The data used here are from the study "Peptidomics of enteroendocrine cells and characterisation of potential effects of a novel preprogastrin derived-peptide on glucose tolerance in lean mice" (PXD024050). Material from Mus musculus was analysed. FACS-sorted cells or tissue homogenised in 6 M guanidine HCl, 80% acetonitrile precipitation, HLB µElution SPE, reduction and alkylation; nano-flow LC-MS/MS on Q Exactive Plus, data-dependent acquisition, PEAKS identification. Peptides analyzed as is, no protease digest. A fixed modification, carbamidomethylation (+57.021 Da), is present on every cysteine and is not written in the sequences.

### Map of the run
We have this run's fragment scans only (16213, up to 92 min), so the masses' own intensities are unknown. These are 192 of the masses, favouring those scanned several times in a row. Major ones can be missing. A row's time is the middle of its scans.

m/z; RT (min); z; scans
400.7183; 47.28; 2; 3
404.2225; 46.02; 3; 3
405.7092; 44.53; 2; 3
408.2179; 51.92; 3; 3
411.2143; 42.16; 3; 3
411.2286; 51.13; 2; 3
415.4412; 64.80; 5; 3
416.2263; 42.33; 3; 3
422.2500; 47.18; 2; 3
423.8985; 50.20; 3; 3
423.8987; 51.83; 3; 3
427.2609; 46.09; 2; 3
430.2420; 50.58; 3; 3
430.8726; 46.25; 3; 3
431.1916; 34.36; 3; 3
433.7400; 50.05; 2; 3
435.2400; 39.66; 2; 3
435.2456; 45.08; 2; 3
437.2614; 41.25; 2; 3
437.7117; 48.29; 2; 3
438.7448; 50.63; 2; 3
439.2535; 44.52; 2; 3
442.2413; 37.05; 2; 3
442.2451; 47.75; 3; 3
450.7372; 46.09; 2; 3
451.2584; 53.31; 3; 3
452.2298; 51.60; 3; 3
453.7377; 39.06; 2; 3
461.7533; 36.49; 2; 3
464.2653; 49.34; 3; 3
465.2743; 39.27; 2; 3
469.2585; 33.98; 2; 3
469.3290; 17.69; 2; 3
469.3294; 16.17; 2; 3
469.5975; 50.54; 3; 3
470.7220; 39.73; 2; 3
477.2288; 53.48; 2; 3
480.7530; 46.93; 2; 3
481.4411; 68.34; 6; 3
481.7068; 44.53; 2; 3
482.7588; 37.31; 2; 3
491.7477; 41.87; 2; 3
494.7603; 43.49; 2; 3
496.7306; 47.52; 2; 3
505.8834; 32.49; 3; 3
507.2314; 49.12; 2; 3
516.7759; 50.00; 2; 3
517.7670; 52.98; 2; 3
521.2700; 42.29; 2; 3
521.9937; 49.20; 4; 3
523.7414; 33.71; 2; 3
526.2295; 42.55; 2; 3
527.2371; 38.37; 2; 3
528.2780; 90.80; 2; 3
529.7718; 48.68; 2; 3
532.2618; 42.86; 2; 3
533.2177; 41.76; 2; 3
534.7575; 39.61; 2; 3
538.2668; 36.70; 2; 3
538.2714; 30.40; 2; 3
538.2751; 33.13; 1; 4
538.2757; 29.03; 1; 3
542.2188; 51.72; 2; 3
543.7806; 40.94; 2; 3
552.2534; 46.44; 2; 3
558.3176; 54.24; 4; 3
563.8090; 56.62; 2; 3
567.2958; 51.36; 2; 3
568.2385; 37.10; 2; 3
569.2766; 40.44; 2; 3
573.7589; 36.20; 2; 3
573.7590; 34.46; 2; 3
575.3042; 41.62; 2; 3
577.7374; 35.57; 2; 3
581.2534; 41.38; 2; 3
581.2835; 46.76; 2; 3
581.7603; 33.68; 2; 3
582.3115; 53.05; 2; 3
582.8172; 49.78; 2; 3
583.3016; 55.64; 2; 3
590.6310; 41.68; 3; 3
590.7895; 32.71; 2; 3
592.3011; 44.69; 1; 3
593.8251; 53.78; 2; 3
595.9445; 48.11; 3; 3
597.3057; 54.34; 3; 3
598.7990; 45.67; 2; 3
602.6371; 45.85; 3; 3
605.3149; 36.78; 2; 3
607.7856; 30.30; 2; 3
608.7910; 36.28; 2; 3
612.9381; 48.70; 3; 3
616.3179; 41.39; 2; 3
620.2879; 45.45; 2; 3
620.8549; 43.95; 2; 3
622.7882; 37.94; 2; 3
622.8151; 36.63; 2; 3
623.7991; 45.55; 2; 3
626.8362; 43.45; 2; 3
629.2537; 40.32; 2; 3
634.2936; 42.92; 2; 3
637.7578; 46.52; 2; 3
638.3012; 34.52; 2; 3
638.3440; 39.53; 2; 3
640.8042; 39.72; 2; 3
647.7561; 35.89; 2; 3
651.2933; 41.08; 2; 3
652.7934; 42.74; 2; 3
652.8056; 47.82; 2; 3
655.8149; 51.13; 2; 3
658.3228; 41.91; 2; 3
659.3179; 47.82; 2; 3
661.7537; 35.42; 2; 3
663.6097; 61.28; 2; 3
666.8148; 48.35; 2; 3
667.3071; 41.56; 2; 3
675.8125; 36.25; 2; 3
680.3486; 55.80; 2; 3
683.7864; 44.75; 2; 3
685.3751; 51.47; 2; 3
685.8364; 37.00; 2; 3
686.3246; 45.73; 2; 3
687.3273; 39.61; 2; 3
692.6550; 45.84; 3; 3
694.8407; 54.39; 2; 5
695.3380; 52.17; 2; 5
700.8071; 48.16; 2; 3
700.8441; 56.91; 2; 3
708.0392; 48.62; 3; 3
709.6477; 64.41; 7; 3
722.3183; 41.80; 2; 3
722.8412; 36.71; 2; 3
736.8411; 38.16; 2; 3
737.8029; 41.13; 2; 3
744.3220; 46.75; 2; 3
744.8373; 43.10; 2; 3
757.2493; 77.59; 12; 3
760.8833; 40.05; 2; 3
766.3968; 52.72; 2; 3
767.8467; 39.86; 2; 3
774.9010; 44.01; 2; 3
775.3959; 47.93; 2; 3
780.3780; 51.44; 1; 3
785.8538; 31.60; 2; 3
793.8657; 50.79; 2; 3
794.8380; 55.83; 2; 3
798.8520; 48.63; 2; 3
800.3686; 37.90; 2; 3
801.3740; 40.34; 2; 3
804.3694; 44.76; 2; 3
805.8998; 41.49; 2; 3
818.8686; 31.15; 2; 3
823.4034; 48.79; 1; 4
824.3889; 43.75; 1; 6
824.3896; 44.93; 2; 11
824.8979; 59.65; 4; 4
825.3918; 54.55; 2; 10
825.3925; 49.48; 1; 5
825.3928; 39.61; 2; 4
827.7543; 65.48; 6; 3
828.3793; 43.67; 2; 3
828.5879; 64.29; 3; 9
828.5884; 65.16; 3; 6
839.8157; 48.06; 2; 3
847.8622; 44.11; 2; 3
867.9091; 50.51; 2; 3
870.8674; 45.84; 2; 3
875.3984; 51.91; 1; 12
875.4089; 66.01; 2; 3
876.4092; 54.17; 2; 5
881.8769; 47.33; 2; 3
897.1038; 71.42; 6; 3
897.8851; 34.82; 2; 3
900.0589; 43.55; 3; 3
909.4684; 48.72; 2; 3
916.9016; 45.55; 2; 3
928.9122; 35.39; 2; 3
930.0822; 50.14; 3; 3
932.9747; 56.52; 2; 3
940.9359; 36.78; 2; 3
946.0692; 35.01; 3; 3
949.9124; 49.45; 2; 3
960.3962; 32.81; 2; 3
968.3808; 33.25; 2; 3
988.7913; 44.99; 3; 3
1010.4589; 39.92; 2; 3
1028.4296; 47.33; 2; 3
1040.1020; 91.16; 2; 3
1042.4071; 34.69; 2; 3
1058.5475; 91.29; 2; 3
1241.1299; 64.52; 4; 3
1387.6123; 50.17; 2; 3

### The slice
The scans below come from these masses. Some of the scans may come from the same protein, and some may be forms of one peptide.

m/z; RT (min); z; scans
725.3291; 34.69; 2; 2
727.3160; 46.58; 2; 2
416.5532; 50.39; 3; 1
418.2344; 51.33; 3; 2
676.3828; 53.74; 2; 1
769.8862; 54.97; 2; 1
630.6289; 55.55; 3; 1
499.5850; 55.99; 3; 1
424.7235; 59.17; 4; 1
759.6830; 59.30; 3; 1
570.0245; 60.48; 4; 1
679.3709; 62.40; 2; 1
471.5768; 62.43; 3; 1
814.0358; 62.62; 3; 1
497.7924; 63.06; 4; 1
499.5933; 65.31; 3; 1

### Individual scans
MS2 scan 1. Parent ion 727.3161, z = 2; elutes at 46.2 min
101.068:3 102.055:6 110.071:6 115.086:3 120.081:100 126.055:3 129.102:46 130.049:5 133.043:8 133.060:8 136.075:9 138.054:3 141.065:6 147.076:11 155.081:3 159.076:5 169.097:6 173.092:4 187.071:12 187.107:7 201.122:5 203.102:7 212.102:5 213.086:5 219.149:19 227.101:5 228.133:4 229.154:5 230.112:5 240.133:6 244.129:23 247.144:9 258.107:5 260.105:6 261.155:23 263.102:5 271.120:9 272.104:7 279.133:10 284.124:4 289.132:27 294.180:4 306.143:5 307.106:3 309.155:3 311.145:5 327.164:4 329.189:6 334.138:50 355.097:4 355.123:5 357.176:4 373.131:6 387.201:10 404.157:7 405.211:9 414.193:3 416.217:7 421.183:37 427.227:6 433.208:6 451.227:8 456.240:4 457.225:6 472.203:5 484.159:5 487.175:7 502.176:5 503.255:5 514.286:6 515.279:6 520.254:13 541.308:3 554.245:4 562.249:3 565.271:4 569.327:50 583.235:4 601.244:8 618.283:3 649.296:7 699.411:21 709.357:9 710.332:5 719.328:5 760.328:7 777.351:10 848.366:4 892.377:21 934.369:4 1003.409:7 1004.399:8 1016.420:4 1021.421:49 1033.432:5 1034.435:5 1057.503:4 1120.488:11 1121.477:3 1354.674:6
Proposed peptide: ADFVEDQEVCKN
Confidence: confident
Lower-ranked matches: none
Peak labels: immonium E (102.055), immonium F (120.081), immonium C(cam) (133.043), y1 (133.060), a2 (159.076), b2 (187.071), FV-CO internal (219.149), QE-CO internal (230.112), y2-NH3 (244.129), FV internal (247.144), QE internal (258.107), VC internal (260.105), y2 (261.155), DF internal (263.102), CK internal (289.132), a3 (306.143), b3 (334.138), EDQ-H2O internal (355.123), QEV internal (357.176), EDQ internal (373.131), y3-NH3 (404.157), a4 (405.211), y3 (421.183), b4 (433.208), VEDQ internal (472.203), EDQE internal (502.176), y4 (520.254), b5 (562.249), y5 (649.296), y6-NH3 (760.328), y6 (777.351), y7 (892.377), b8 (934.369), y8-H2O (1003.409), y8-NH3 (1004.399), b9-NH3 (1016.420), y8 (1021.421), b9 (1033.432), b9 13C (1034.435), y9 (1120.488)

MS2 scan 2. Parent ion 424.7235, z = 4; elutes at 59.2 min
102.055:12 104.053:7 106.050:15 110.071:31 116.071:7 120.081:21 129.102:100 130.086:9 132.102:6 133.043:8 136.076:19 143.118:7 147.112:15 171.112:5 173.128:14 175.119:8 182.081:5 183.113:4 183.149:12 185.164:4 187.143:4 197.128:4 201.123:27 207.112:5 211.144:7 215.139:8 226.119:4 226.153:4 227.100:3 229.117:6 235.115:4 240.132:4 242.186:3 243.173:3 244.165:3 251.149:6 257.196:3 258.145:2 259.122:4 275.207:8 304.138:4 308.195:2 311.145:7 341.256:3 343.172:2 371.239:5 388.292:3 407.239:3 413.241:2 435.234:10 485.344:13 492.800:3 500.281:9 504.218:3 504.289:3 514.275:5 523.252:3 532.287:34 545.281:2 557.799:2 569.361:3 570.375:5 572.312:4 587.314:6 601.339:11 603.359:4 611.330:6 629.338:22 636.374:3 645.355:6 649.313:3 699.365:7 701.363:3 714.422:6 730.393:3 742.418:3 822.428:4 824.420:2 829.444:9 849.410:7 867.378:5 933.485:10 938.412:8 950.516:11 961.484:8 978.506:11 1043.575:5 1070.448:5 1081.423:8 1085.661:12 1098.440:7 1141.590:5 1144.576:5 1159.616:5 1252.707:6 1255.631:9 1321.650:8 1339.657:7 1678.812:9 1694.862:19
Proposed peptide: KDLEEDHACIPIKK
Confidence: confident
Lower-ranked matches: none
Peak labels: immonium E (102.055), immonium H (110.071), y1-H2O (129.102), y1-NH3 (130.086), immonium C(cam) (133.043), y1 (147.112), b2-H2O (226.119), b2-NH3 (227.100), b4-NH3++ (235.115), y4++ (243.173), y2-H2O (257.196), y2 (275.207), y3 (388.292), y4 (485.344), y13+++ (523.252), y9-H2O++ (532.287), b7 (867.378), b8 (938.412), a9 (1070.448), b9-NH3 (1081.423), b9 (1098.440), y11-H2O (1321.650), y11 (1339.657)

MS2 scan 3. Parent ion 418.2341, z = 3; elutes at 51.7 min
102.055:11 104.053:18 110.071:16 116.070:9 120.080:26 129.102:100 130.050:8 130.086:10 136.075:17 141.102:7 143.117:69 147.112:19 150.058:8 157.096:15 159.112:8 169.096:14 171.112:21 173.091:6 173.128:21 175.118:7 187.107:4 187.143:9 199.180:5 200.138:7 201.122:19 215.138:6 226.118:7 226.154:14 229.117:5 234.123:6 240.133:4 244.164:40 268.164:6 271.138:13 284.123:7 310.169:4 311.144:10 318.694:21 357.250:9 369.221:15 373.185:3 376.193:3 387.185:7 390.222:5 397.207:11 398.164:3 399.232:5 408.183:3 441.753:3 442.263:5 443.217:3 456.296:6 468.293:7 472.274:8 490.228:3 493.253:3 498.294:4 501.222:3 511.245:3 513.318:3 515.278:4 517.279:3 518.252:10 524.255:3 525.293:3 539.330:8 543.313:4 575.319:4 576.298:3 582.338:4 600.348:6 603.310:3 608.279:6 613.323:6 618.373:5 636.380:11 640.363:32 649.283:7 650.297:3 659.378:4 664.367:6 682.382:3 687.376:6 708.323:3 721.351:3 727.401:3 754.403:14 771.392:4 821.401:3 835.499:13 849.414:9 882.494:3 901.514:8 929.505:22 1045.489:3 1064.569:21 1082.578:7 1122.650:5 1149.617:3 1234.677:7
Proposed peptide: AVEAKNPADLPK
Confidence: confident
Lower-ranked matches: none
Peak labels: immonium E (102.055), y1-H2O (129.102), y1-NH3 (130.086), a2 (143.117), y1 (147.112), b2 (171.112), y2-H2O (226.154), y2 (244.164), PAD internal (284.123), y3 (357.250), PADL internal (397.207), NPAD internal (398.164), y8++ (441.753), y4 (472.274), y5 (543.313), b6 (613.323), y6 (640.363), y7 (754.403), y8 (882.494), y10-H2O (1064.569), y10 (1082.578)

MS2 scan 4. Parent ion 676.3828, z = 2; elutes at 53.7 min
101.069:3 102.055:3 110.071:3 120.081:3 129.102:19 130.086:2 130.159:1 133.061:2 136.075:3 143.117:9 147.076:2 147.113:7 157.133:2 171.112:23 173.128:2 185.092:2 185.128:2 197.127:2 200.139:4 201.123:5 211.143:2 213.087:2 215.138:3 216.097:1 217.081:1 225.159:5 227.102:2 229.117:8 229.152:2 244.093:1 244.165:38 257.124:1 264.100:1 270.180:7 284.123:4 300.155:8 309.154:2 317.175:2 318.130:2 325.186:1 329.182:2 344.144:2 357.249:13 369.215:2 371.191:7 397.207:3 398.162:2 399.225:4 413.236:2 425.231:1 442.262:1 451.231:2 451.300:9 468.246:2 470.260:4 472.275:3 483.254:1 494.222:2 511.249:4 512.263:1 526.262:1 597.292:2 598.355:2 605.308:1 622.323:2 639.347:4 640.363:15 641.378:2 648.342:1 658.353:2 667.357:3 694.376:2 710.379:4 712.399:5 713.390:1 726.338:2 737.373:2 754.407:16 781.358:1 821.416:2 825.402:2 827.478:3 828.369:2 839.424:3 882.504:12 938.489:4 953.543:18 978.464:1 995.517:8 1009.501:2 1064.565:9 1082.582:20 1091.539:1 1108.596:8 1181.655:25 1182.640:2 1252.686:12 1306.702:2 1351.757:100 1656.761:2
Against scan 3, the neutral mass is about 99.07 Da heavier. Shared peaks include that scan's y1, y2, y3, y4, y6, y7, y8 and y10. Moved by the same mass: that scan's b2 to 270.180 (b3 here), b6 to 712.399 (b7 here).
Proposed peptide: VAVEAKNPADLPK
Confidence: confident
Lower-ranked matches: none
Peak labels: immonium E (102.055), y1-H2O (129.102), y1-NH3 (130.086), a2 (143.117), y1 (147.113), b2 (171.112), AK internal (200.139), VE-CO internal (201.123), LP internal (211.143), VE internal (229.117), y2 (244.165), b3 (270.180), PAD internal (284.123), AVE internal (300.155), EAK internal (329.182), y3 (357.249), AVEA internal (371.191), PADL internal (397.207), b4 (399.225), a5 (442.262), b5 (470.260), y4 (472.275), b6 (598.355), y6 (640.363), b7 (712.399), y7 (754.407), y8 (882.504), y9 (953.543), b10 (995.517), y10-H2O (1064.565), y10 (1082.582), b11 (1108.596), y11 (1181.655), y12 (1252.686), precursor (1351.757)

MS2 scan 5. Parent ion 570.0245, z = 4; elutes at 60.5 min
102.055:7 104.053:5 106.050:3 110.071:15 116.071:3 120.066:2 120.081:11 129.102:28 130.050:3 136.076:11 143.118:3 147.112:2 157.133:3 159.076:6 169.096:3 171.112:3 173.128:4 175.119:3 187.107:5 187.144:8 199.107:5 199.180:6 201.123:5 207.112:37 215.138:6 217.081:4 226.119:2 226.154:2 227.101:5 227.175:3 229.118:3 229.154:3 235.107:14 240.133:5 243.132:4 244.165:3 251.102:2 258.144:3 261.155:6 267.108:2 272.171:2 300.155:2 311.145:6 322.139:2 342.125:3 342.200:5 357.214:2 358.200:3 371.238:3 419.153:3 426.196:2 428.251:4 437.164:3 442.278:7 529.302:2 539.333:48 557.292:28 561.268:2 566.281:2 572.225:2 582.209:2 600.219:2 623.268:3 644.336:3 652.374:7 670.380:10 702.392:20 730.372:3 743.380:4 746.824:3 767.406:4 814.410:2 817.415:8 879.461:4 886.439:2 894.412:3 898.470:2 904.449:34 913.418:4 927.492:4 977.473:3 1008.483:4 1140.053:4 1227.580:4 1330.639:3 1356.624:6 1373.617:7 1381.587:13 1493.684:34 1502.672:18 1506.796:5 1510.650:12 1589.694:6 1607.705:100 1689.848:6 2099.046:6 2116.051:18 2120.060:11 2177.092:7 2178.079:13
Proposed peptide: KEGLELPEDEEEKKKMEES
Confidence: confident
Lower-ranked matches: none
Peak labels: immonium E (102.055), immonium M (104.053), y1 (106.050), y2-H2O (217.081), b2-H2O (240.133), b2 (258.144), EGL internal (300.155), b4 (428.251), b5 (557.292), y5 (623.268), b6-H2O (652.374), b6 (670.380), y12-H2O++ (746.824), y7 (879.461), y8 (1008.483), b12-NH3 (1381.587), y12 (1510.650), y13-H2O (1589.694), y13 (1607.705)

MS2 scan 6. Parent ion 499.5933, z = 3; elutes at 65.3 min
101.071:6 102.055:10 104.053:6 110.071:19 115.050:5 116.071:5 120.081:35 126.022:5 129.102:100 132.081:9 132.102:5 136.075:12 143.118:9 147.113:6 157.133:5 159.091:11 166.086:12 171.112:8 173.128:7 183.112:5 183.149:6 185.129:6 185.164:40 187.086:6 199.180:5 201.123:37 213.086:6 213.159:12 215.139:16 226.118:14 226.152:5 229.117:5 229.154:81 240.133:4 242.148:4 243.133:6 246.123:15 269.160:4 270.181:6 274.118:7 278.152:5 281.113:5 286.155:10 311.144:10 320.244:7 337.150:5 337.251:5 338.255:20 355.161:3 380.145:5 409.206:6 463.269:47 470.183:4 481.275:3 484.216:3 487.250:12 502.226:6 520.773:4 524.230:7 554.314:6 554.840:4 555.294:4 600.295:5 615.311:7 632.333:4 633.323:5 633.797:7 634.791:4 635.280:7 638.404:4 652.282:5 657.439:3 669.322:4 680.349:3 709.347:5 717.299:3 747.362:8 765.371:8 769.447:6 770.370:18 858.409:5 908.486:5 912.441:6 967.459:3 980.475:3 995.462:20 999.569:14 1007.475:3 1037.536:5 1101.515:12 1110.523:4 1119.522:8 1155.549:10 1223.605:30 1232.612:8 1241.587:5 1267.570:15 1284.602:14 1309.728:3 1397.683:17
Proposed peptide: VLEDKFLQDKDF
Confidence: confident
Lower-ranked matches: none
Peak labels: immonium Q (101.071), immonium E (102.055), immonium F (120.081), y1 (166.086), a2 (185.164), b2 (213.159), y2 (281.113), y3 (409.206), y8++ (520.773), y4 (524.230), y10-H2O++ (633.797), y5 (652.282), y6-H2O (747.362), y6 (765.371), y7 (912.441), y9 (1155.549), y10-NH3 (1267.570), y10 (1284.602), y11 (1397.683)

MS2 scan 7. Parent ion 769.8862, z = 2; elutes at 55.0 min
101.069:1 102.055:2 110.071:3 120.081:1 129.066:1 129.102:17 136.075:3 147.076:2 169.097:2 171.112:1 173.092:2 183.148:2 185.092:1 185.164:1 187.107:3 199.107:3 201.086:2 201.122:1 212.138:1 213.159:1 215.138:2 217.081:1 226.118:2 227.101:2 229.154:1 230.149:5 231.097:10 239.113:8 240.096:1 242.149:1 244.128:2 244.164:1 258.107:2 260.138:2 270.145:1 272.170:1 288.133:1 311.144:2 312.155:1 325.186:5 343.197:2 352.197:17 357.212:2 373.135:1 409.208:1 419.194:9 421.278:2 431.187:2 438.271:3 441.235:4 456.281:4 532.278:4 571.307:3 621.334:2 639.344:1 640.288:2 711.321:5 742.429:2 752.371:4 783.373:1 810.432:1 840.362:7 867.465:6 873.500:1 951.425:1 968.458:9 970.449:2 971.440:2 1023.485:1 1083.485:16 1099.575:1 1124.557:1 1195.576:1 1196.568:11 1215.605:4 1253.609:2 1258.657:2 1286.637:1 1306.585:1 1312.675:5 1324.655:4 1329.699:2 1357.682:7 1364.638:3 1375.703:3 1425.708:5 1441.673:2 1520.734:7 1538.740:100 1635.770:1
Proposed peptide: (+42.01)-ATKIDKEACRAAY
Confidence: confident
Lower-ranked matches: none
Peak labels: immonium E (102.055), immonium Y (136.075), a2 (187.107), b3-H2O (325.186), b3 (343.197), KID internal (357.212), b4-H2O (438.271), b8-H2O++ (441.235), b4 (456.281), b5 (571.307), y5 (640.288), y6 (711.321), b7-H2O (810.432), y7 (840.362), y8-NH3 (951.425), y8 (968.458), y9 (1083.485), y10 (1196.568), b10 (1215.605), a11 (1258.657), b11 (1286.637), y11 (1324.655), b12 (1357.682), y12 (1425.708)

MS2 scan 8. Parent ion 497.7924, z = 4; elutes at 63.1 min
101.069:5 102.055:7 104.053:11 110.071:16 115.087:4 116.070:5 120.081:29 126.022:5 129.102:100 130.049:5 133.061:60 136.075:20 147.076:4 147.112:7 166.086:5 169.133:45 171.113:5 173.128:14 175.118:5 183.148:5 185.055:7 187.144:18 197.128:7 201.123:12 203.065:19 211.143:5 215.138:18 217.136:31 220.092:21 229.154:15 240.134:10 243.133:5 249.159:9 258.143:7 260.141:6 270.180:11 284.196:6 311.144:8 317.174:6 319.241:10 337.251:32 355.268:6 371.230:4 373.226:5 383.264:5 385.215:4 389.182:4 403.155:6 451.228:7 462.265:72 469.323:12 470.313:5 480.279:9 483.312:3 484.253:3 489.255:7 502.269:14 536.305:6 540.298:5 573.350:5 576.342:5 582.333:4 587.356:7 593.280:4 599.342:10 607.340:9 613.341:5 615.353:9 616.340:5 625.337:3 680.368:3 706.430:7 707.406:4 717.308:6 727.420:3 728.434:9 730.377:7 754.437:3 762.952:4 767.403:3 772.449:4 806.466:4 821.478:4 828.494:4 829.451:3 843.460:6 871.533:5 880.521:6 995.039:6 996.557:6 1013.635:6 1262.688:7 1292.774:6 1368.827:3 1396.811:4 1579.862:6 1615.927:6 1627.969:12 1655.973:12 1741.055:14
Proposed peptide: LMKEILDKKVEKVTISN
Confidence: confident
Lower-ranked matches: none
Peak labels: immonium E (102.055), immonium M (104.053), y1 (133.061), y2-NH3 (203.065), a2 (217.136), y2 (220.092), KEI internal (371.230), b3 (373.226), MKE internal (389.182), b4-H2O (484.253), b4 (502.269), y10++ (573.350), a5 (587.356), b5 (615.353), b6 (728.434), b14++ (828.494), b7 (843.460), y14 (1615.927), a14 (1627.969), b14 (1655.973)

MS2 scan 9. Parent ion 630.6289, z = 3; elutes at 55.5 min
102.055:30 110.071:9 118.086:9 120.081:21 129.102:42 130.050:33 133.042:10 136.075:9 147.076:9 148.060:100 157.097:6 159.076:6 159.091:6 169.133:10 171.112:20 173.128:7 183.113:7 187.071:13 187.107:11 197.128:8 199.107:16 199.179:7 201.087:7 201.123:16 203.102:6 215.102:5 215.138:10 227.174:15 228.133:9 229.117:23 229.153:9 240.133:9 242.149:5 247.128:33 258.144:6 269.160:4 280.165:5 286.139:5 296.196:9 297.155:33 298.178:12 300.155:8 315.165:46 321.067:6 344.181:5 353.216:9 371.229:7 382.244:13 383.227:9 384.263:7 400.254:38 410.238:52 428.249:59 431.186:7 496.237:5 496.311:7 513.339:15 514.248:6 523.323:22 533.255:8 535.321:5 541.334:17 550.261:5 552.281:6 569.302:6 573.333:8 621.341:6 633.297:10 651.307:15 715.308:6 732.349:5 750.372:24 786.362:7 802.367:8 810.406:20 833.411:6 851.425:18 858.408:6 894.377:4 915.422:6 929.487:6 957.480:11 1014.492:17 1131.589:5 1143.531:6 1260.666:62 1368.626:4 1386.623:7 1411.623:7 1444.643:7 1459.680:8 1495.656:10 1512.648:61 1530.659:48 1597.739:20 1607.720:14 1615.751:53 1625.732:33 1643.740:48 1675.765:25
Proposed peptide: TPVSEHVTKCCSGSLVE
Confidence: confident
Lower-ranked matches: none
Peak labels: immonium E (102.055), immonium H (110.071), y1-H2O (130.050), immonium C(cam) (133.042), y1 (148.060), a2 (171.112), b2 (199.107), y2-H2O (229.117), GSL-H2O internal (240.133), y2 (247.128), GSL internal (258.144), b3-H2O (280.165), b3 (298.178), b5-H2O (496.237), b5 (514.248), PVSEH internal (550.261), b6-H2O (633.297), b6 (651.307), b7 (750.372), b8-H2O (833.411), b8 (851.425), b12 (1386.623), b14-H2O (1512.648), b14 (1530.659), a15 (1615.751), b15-H2O (1625.732), b15 (1643.740)

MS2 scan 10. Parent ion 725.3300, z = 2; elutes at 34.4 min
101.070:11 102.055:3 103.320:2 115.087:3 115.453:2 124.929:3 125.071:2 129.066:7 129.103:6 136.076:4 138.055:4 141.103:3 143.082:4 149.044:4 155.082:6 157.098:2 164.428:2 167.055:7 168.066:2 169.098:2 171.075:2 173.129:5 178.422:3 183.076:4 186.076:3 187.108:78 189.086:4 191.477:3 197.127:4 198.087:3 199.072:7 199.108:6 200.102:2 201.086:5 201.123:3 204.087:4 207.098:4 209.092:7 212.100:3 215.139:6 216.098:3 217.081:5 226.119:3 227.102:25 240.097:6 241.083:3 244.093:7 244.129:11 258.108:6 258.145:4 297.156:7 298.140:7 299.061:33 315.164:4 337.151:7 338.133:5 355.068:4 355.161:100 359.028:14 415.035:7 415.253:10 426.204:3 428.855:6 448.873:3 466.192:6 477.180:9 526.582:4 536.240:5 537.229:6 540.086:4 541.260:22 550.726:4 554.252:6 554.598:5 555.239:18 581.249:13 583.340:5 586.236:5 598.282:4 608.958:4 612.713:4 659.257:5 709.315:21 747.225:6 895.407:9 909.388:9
Proposed peptide: no peptide assigned

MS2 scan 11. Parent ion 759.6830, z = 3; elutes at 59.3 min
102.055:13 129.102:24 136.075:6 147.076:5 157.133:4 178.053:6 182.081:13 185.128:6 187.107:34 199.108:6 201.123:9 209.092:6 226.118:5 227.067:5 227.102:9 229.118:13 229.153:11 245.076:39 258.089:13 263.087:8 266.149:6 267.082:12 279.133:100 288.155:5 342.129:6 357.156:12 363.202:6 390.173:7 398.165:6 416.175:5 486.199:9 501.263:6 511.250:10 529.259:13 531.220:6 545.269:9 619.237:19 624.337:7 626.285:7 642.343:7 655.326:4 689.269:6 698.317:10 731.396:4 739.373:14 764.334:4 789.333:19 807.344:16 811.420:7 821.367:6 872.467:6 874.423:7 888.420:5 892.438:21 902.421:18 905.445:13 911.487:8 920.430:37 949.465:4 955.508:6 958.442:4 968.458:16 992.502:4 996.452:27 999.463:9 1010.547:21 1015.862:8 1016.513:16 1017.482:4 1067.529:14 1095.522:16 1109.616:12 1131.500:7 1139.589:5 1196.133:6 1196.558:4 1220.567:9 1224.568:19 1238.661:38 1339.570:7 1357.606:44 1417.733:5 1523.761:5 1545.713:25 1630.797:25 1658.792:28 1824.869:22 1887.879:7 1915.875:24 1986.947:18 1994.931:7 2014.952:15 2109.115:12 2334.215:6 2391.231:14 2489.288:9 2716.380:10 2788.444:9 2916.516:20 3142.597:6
Proposed peptide: VGTKCCTLPEDQRLPCVED
Confidence: confident
Lower-ranked matches: none
Peak labels: immonium E (102.055), a2 (129.102), y2-H2O (245.076), y2 (263.087), PED internal (342.129), PCV internal (357.156), PCVE internal (486.199), y5 (619.237), PEDQR internal (626.285), b6-NH3 (689.269), PEDQRL internal (739.373), b7-H2O (789.333), b7 (807.344), y7 (888.420), a8 (892.438), b8-H2O (902.421), b8 (920.430), b16++ (958.442), b9-H2O (999.463), b9 (1017.482), y9 (1131.500), y11 (1357.606), b13 (1545.713), a14 (1630.797), b14 (1658.792), a16 (1887.879), b16 (1915.875), a17 (1986.947), b17 (2014.952)

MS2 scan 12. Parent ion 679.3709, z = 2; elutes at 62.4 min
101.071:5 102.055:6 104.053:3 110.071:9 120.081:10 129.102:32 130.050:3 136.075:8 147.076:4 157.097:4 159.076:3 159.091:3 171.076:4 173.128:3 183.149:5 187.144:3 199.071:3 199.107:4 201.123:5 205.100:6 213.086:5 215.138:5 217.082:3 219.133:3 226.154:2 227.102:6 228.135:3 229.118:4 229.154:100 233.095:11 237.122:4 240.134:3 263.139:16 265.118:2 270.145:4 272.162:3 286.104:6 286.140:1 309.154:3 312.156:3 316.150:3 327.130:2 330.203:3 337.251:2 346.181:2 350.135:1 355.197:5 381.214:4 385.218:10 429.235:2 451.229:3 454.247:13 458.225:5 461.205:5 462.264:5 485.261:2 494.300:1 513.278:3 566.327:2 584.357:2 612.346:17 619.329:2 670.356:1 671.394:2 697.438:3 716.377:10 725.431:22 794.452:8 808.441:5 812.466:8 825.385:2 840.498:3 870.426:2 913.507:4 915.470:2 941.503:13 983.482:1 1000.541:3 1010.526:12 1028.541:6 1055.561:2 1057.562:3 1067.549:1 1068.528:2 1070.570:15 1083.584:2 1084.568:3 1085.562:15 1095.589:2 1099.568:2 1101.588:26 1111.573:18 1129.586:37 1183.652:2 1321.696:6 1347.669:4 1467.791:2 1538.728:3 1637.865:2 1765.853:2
Proposed peptide: RIDGAVISESTPI
Confidence: confident
Lower-ranked matches: none
Peak labels: immonium E (102.055), GAV internal (228.135), y2 (229.154), IDG internal (286.140), y3 (330.203), b3 (385.218), VISE internal (429.235), b5 (513.278), b6 (612.346), precursor-H2O++ (670.356), a7 (697.438), b7 (725.431), b8-H2O (794.452), b8 (812.466), a9 (913.507), b9 (941.503), a10 (1000.541), b10-H2O (1010.526), b10 (1028.541), a11 (1101.588), b11-H2O (1111.573), b11 (1129.586)

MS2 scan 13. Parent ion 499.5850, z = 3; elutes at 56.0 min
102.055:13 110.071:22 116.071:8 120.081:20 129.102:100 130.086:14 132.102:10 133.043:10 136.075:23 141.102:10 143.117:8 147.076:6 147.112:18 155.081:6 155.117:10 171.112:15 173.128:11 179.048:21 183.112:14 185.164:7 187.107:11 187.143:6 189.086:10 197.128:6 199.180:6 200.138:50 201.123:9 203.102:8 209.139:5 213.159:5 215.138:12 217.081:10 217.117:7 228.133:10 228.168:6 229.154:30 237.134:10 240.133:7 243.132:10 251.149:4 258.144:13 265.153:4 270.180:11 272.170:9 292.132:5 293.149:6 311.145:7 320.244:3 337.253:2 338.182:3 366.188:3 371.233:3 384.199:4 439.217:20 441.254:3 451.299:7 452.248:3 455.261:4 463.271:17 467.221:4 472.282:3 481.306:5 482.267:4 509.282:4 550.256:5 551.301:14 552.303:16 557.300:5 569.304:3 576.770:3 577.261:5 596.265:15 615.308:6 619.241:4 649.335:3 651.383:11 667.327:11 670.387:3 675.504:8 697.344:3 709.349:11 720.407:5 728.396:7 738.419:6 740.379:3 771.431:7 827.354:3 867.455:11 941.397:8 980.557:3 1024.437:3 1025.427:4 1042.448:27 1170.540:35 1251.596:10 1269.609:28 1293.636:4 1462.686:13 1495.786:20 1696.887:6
Proposed peptide: NLVKTNCDLYEK
Confidence: confident
Lower-ranked matches: none
Peak labels: immonium E (102.055), y1-H2O (129.102), y1-NH3 (130.086), immonium C(cam) (133.043), immonium Y (136.075), y1 (147.112), a2 (200.138), b2 (228.133), y2-H2O (258.144), y3 (439.217), y4 (552.303), y9-H2O++ (576.770), y9-NH3++ (577.261), y5 (667.327), b6 (670.387), y6 (827.354), y7 (941.397), y8-H2O (1024.437), y8-NH3 (1025.427), y8 (1042.448), y9 (1170.540), y10-H2O (1251.596), y10 (1269.609)

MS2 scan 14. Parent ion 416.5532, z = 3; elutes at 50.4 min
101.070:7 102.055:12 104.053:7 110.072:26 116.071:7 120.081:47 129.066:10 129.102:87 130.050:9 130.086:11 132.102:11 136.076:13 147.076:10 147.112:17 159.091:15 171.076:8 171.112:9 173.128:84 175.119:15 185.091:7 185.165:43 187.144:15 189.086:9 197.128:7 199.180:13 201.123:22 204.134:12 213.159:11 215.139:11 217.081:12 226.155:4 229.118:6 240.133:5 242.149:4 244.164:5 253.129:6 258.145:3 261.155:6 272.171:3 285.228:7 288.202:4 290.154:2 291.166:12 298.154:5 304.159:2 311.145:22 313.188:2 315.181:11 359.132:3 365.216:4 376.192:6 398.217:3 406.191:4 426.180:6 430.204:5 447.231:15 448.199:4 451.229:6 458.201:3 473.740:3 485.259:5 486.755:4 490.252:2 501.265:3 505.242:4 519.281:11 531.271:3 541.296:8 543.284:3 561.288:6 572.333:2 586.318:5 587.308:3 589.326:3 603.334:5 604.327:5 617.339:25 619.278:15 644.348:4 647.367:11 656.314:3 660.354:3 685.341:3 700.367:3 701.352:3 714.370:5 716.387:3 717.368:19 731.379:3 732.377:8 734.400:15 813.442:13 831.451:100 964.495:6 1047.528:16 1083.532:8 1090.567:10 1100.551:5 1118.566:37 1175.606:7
Proposed peptide: SLTDPSKLDSGK
Confidence: confident
Lower-ranked matches: none
Peak labels: y1-H2O (129.102), y1-NH3 (130.086), y1 (147.112), a2 (173.128), b2 (201.123), y2 (204.134), y3 (291.166), PSK internal (313.188), y6-H2O++ (315.181), y4 (406.191), y9++ (473.740), y5-H2O (501.265), y5 (519.281), PSKLD internal (541.296), y6 (647.367), y7-H2O (716.387), y7-NH3 (717.368), y7 (734.400), y8-H2O (813.442), y8 (831.451), y10 (1047.528), b11-H2O (1083.532)

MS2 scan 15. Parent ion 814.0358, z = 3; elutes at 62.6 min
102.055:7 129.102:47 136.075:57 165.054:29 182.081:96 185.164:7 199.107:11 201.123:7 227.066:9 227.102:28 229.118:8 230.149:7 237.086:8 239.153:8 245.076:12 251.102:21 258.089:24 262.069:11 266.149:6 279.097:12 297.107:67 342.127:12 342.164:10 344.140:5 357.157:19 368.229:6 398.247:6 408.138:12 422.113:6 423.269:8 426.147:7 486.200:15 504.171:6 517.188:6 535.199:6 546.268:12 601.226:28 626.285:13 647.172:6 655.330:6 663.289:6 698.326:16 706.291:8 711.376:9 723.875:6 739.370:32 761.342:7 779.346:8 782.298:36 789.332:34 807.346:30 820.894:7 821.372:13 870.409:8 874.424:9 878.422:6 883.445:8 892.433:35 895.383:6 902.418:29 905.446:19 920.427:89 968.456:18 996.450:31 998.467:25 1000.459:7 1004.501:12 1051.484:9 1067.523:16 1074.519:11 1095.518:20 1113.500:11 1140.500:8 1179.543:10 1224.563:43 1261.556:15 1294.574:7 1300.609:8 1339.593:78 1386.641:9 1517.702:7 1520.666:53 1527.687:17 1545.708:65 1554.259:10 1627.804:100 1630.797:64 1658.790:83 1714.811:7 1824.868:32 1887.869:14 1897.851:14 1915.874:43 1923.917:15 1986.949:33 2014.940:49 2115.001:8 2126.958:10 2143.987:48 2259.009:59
Compared with scan 11, this peptide measures about 163.06 Da heavier. Recurring here: that scan's b7, b8, b13, b14, b16 and b17. Shifted by that mass: that scan's y2 to 426.147 (y3 here), y5 to 782.298 (y6 here), y7 to 1051.484 (y8 here), y9 to 1294.574 (y10 here), y11 to 1520.666 (y12 here).
Proposed peptide: VGTKCCTLPEDQRLPCVEDY
Confidence: confident
Lower-ranked matches: none
Peak labels: immonium E (102.055), a2 (129.102), immonium Y (136.075), y1 (182.081), PE-CO internal (199.107), VE-CO internal (201.123), ED-H2O internal (227.066), PE internal (227.102), VE internal (229.118), a3 (230.149), ED internal (245.076), PC internal (258.089), y2-H2O (279.097), y2 (297.107), PED internal (342.127), PCV internal (357.157), b4-H2O (368.229), QRL internal (398.247), y3-H2O (408.138), CCT internal (422.113), y3 (426.147), PCVE internal (486.200), CVED internal (504.171), CCTL internal (535.199), b5 (546.268), PCVED internal (601.226), PEDQR internal (626.285), PEDQRL internal (739.370), a7 (779.346), y6 (782.298), b7-H2O (789.332), b7 (807.346), b14-H2O++ (820.894), b15++ (878.422), a8 (892.433), y7 (895.383), b8-H2O (902.418), b8 (920.427), b9-NH3 (1000.459), y8 (1051.484), y9 (1179.543), b11 (1261.556), y10 (1294.574), y12 (1520.666), b13-H2O (1527.687), b13 (1545.708), a14 (1630.797), b14 (1658.790), a16 (1887.869), b16-H2O (1897.851), b16 (1915.874), a17 (1986.949), b17 (2014.940), b18-NH3 (2126.958), b18 (2143.987), b19 (2259.009)

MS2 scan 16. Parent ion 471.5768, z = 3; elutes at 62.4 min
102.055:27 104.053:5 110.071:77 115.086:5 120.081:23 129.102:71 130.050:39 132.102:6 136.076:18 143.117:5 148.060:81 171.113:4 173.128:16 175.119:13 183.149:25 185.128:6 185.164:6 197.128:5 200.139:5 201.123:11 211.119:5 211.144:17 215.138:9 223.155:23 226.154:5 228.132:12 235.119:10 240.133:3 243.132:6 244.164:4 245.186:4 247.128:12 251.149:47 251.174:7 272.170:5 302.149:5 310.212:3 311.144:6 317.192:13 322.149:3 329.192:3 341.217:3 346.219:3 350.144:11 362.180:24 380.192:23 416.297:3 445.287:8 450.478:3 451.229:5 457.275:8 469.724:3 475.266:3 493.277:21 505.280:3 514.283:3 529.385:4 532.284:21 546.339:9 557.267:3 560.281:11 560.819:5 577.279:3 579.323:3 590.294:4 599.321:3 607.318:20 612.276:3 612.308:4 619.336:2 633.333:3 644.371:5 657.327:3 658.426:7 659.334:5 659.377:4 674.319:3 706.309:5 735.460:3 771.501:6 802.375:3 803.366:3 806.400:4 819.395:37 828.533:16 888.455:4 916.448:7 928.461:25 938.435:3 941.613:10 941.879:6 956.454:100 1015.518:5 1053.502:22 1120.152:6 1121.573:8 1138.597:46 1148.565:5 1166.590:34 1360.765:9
Proposed peptide: HLEINPDHPIVE
Confidence: confident
Lower-ranked matches: none
Peak labels: immonium E (102.055), immonium H (110.071), y1-H2O (130.050), y1 (148.060), PI-CO internal (183.149), IN-CO internal (200.139), PI internal (211.144), LE-CO internal (215.138), a2 (223.155), IN internal (228.132), HP internal (235.119), LE internal (243.132), y2 (247.128), b2 (251.149), PIV internal (310.212), PDH internal (350.144), b3-H2O (362.180), b3 (380.192), b8-H2O++ (469.724), b4-H2O (475.266), b4 (493.277), PDHPI internal (560.281), a5 (579.323), b5-NH3 (590.294), b5 (607.318), b11++ (633.333), b7-NH3 (802.375), y7 (806.400), b7 (819.395), a8 (928.461), b8 (956.454), y9-H2O (1015.518), b9 (1053.502), a10 (1138.597), b10 (1166.590)

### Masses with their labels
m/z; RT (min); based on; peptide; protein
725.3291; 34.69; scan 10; unknown; -
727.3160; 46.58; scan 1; ADFVEDQEVCKN; Alb
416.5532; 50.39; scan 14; SLTDPSKLDSGK; Hsp90ab1 (or a close relative)
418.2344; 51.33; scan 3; AVEAKNPADLPK; Eef2
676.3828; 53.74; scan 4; VAVEAKNPADLPK; Eef2
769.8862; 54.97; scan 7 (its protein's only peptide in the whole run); (+42.01)-ATKIDKEACRAAY; Cotl1 (rests on one peptide)
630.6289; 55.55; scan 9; TPVSEHVTKCCSGSLVE; Alb
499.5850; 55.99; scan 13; NLVKTNCDLYEK; Alb
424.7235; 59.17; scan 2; KDLEEDHACIPIKK; Eef2
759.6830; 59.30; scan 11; VGTKCCTLPEDQRLPCVED; Alb
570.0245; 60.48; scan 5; KEGLELPEDEEEKKKMEES; Hsp90ab1
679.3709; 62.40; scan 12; RIDGAVISESTPI; Tmpo
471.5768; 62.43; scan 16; HLEINPDHPIVE; Hsp90ab1
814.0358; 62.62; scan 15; VGTKCCTLPEDQRLPCVEDY; Alb
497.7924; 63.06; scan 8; LMKEILDKKVEKVTISN; Hsp90ab1
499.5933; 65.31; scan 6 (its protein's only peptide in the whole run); VLEDKFLQDKDF; Gstt1 (rests on one peptide)

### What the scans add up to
- Scans 1, 9, 11, 13 and 15: 5 peptides of Albumin (Alb, P07724). These scans cover residues 331-342, 410-421, 457-476 and 491-507 of its 608 residues.
- Scans 2, 3 and 4: 3 peptides of Elongation factor 2 (Eef2, P58252). These scans cover residues 507-519 and 559-572 of its 858 residues.
- Scans 5, 8, 14 and 16: 4 peptides of Heat shock protein HSP 90-beta (Hsp90ab1, P11499). These scans cover residues 58-69, 538-556, 566-582 and 625-636 of its 724 residues. 1 of the peptides could also come from a close relative.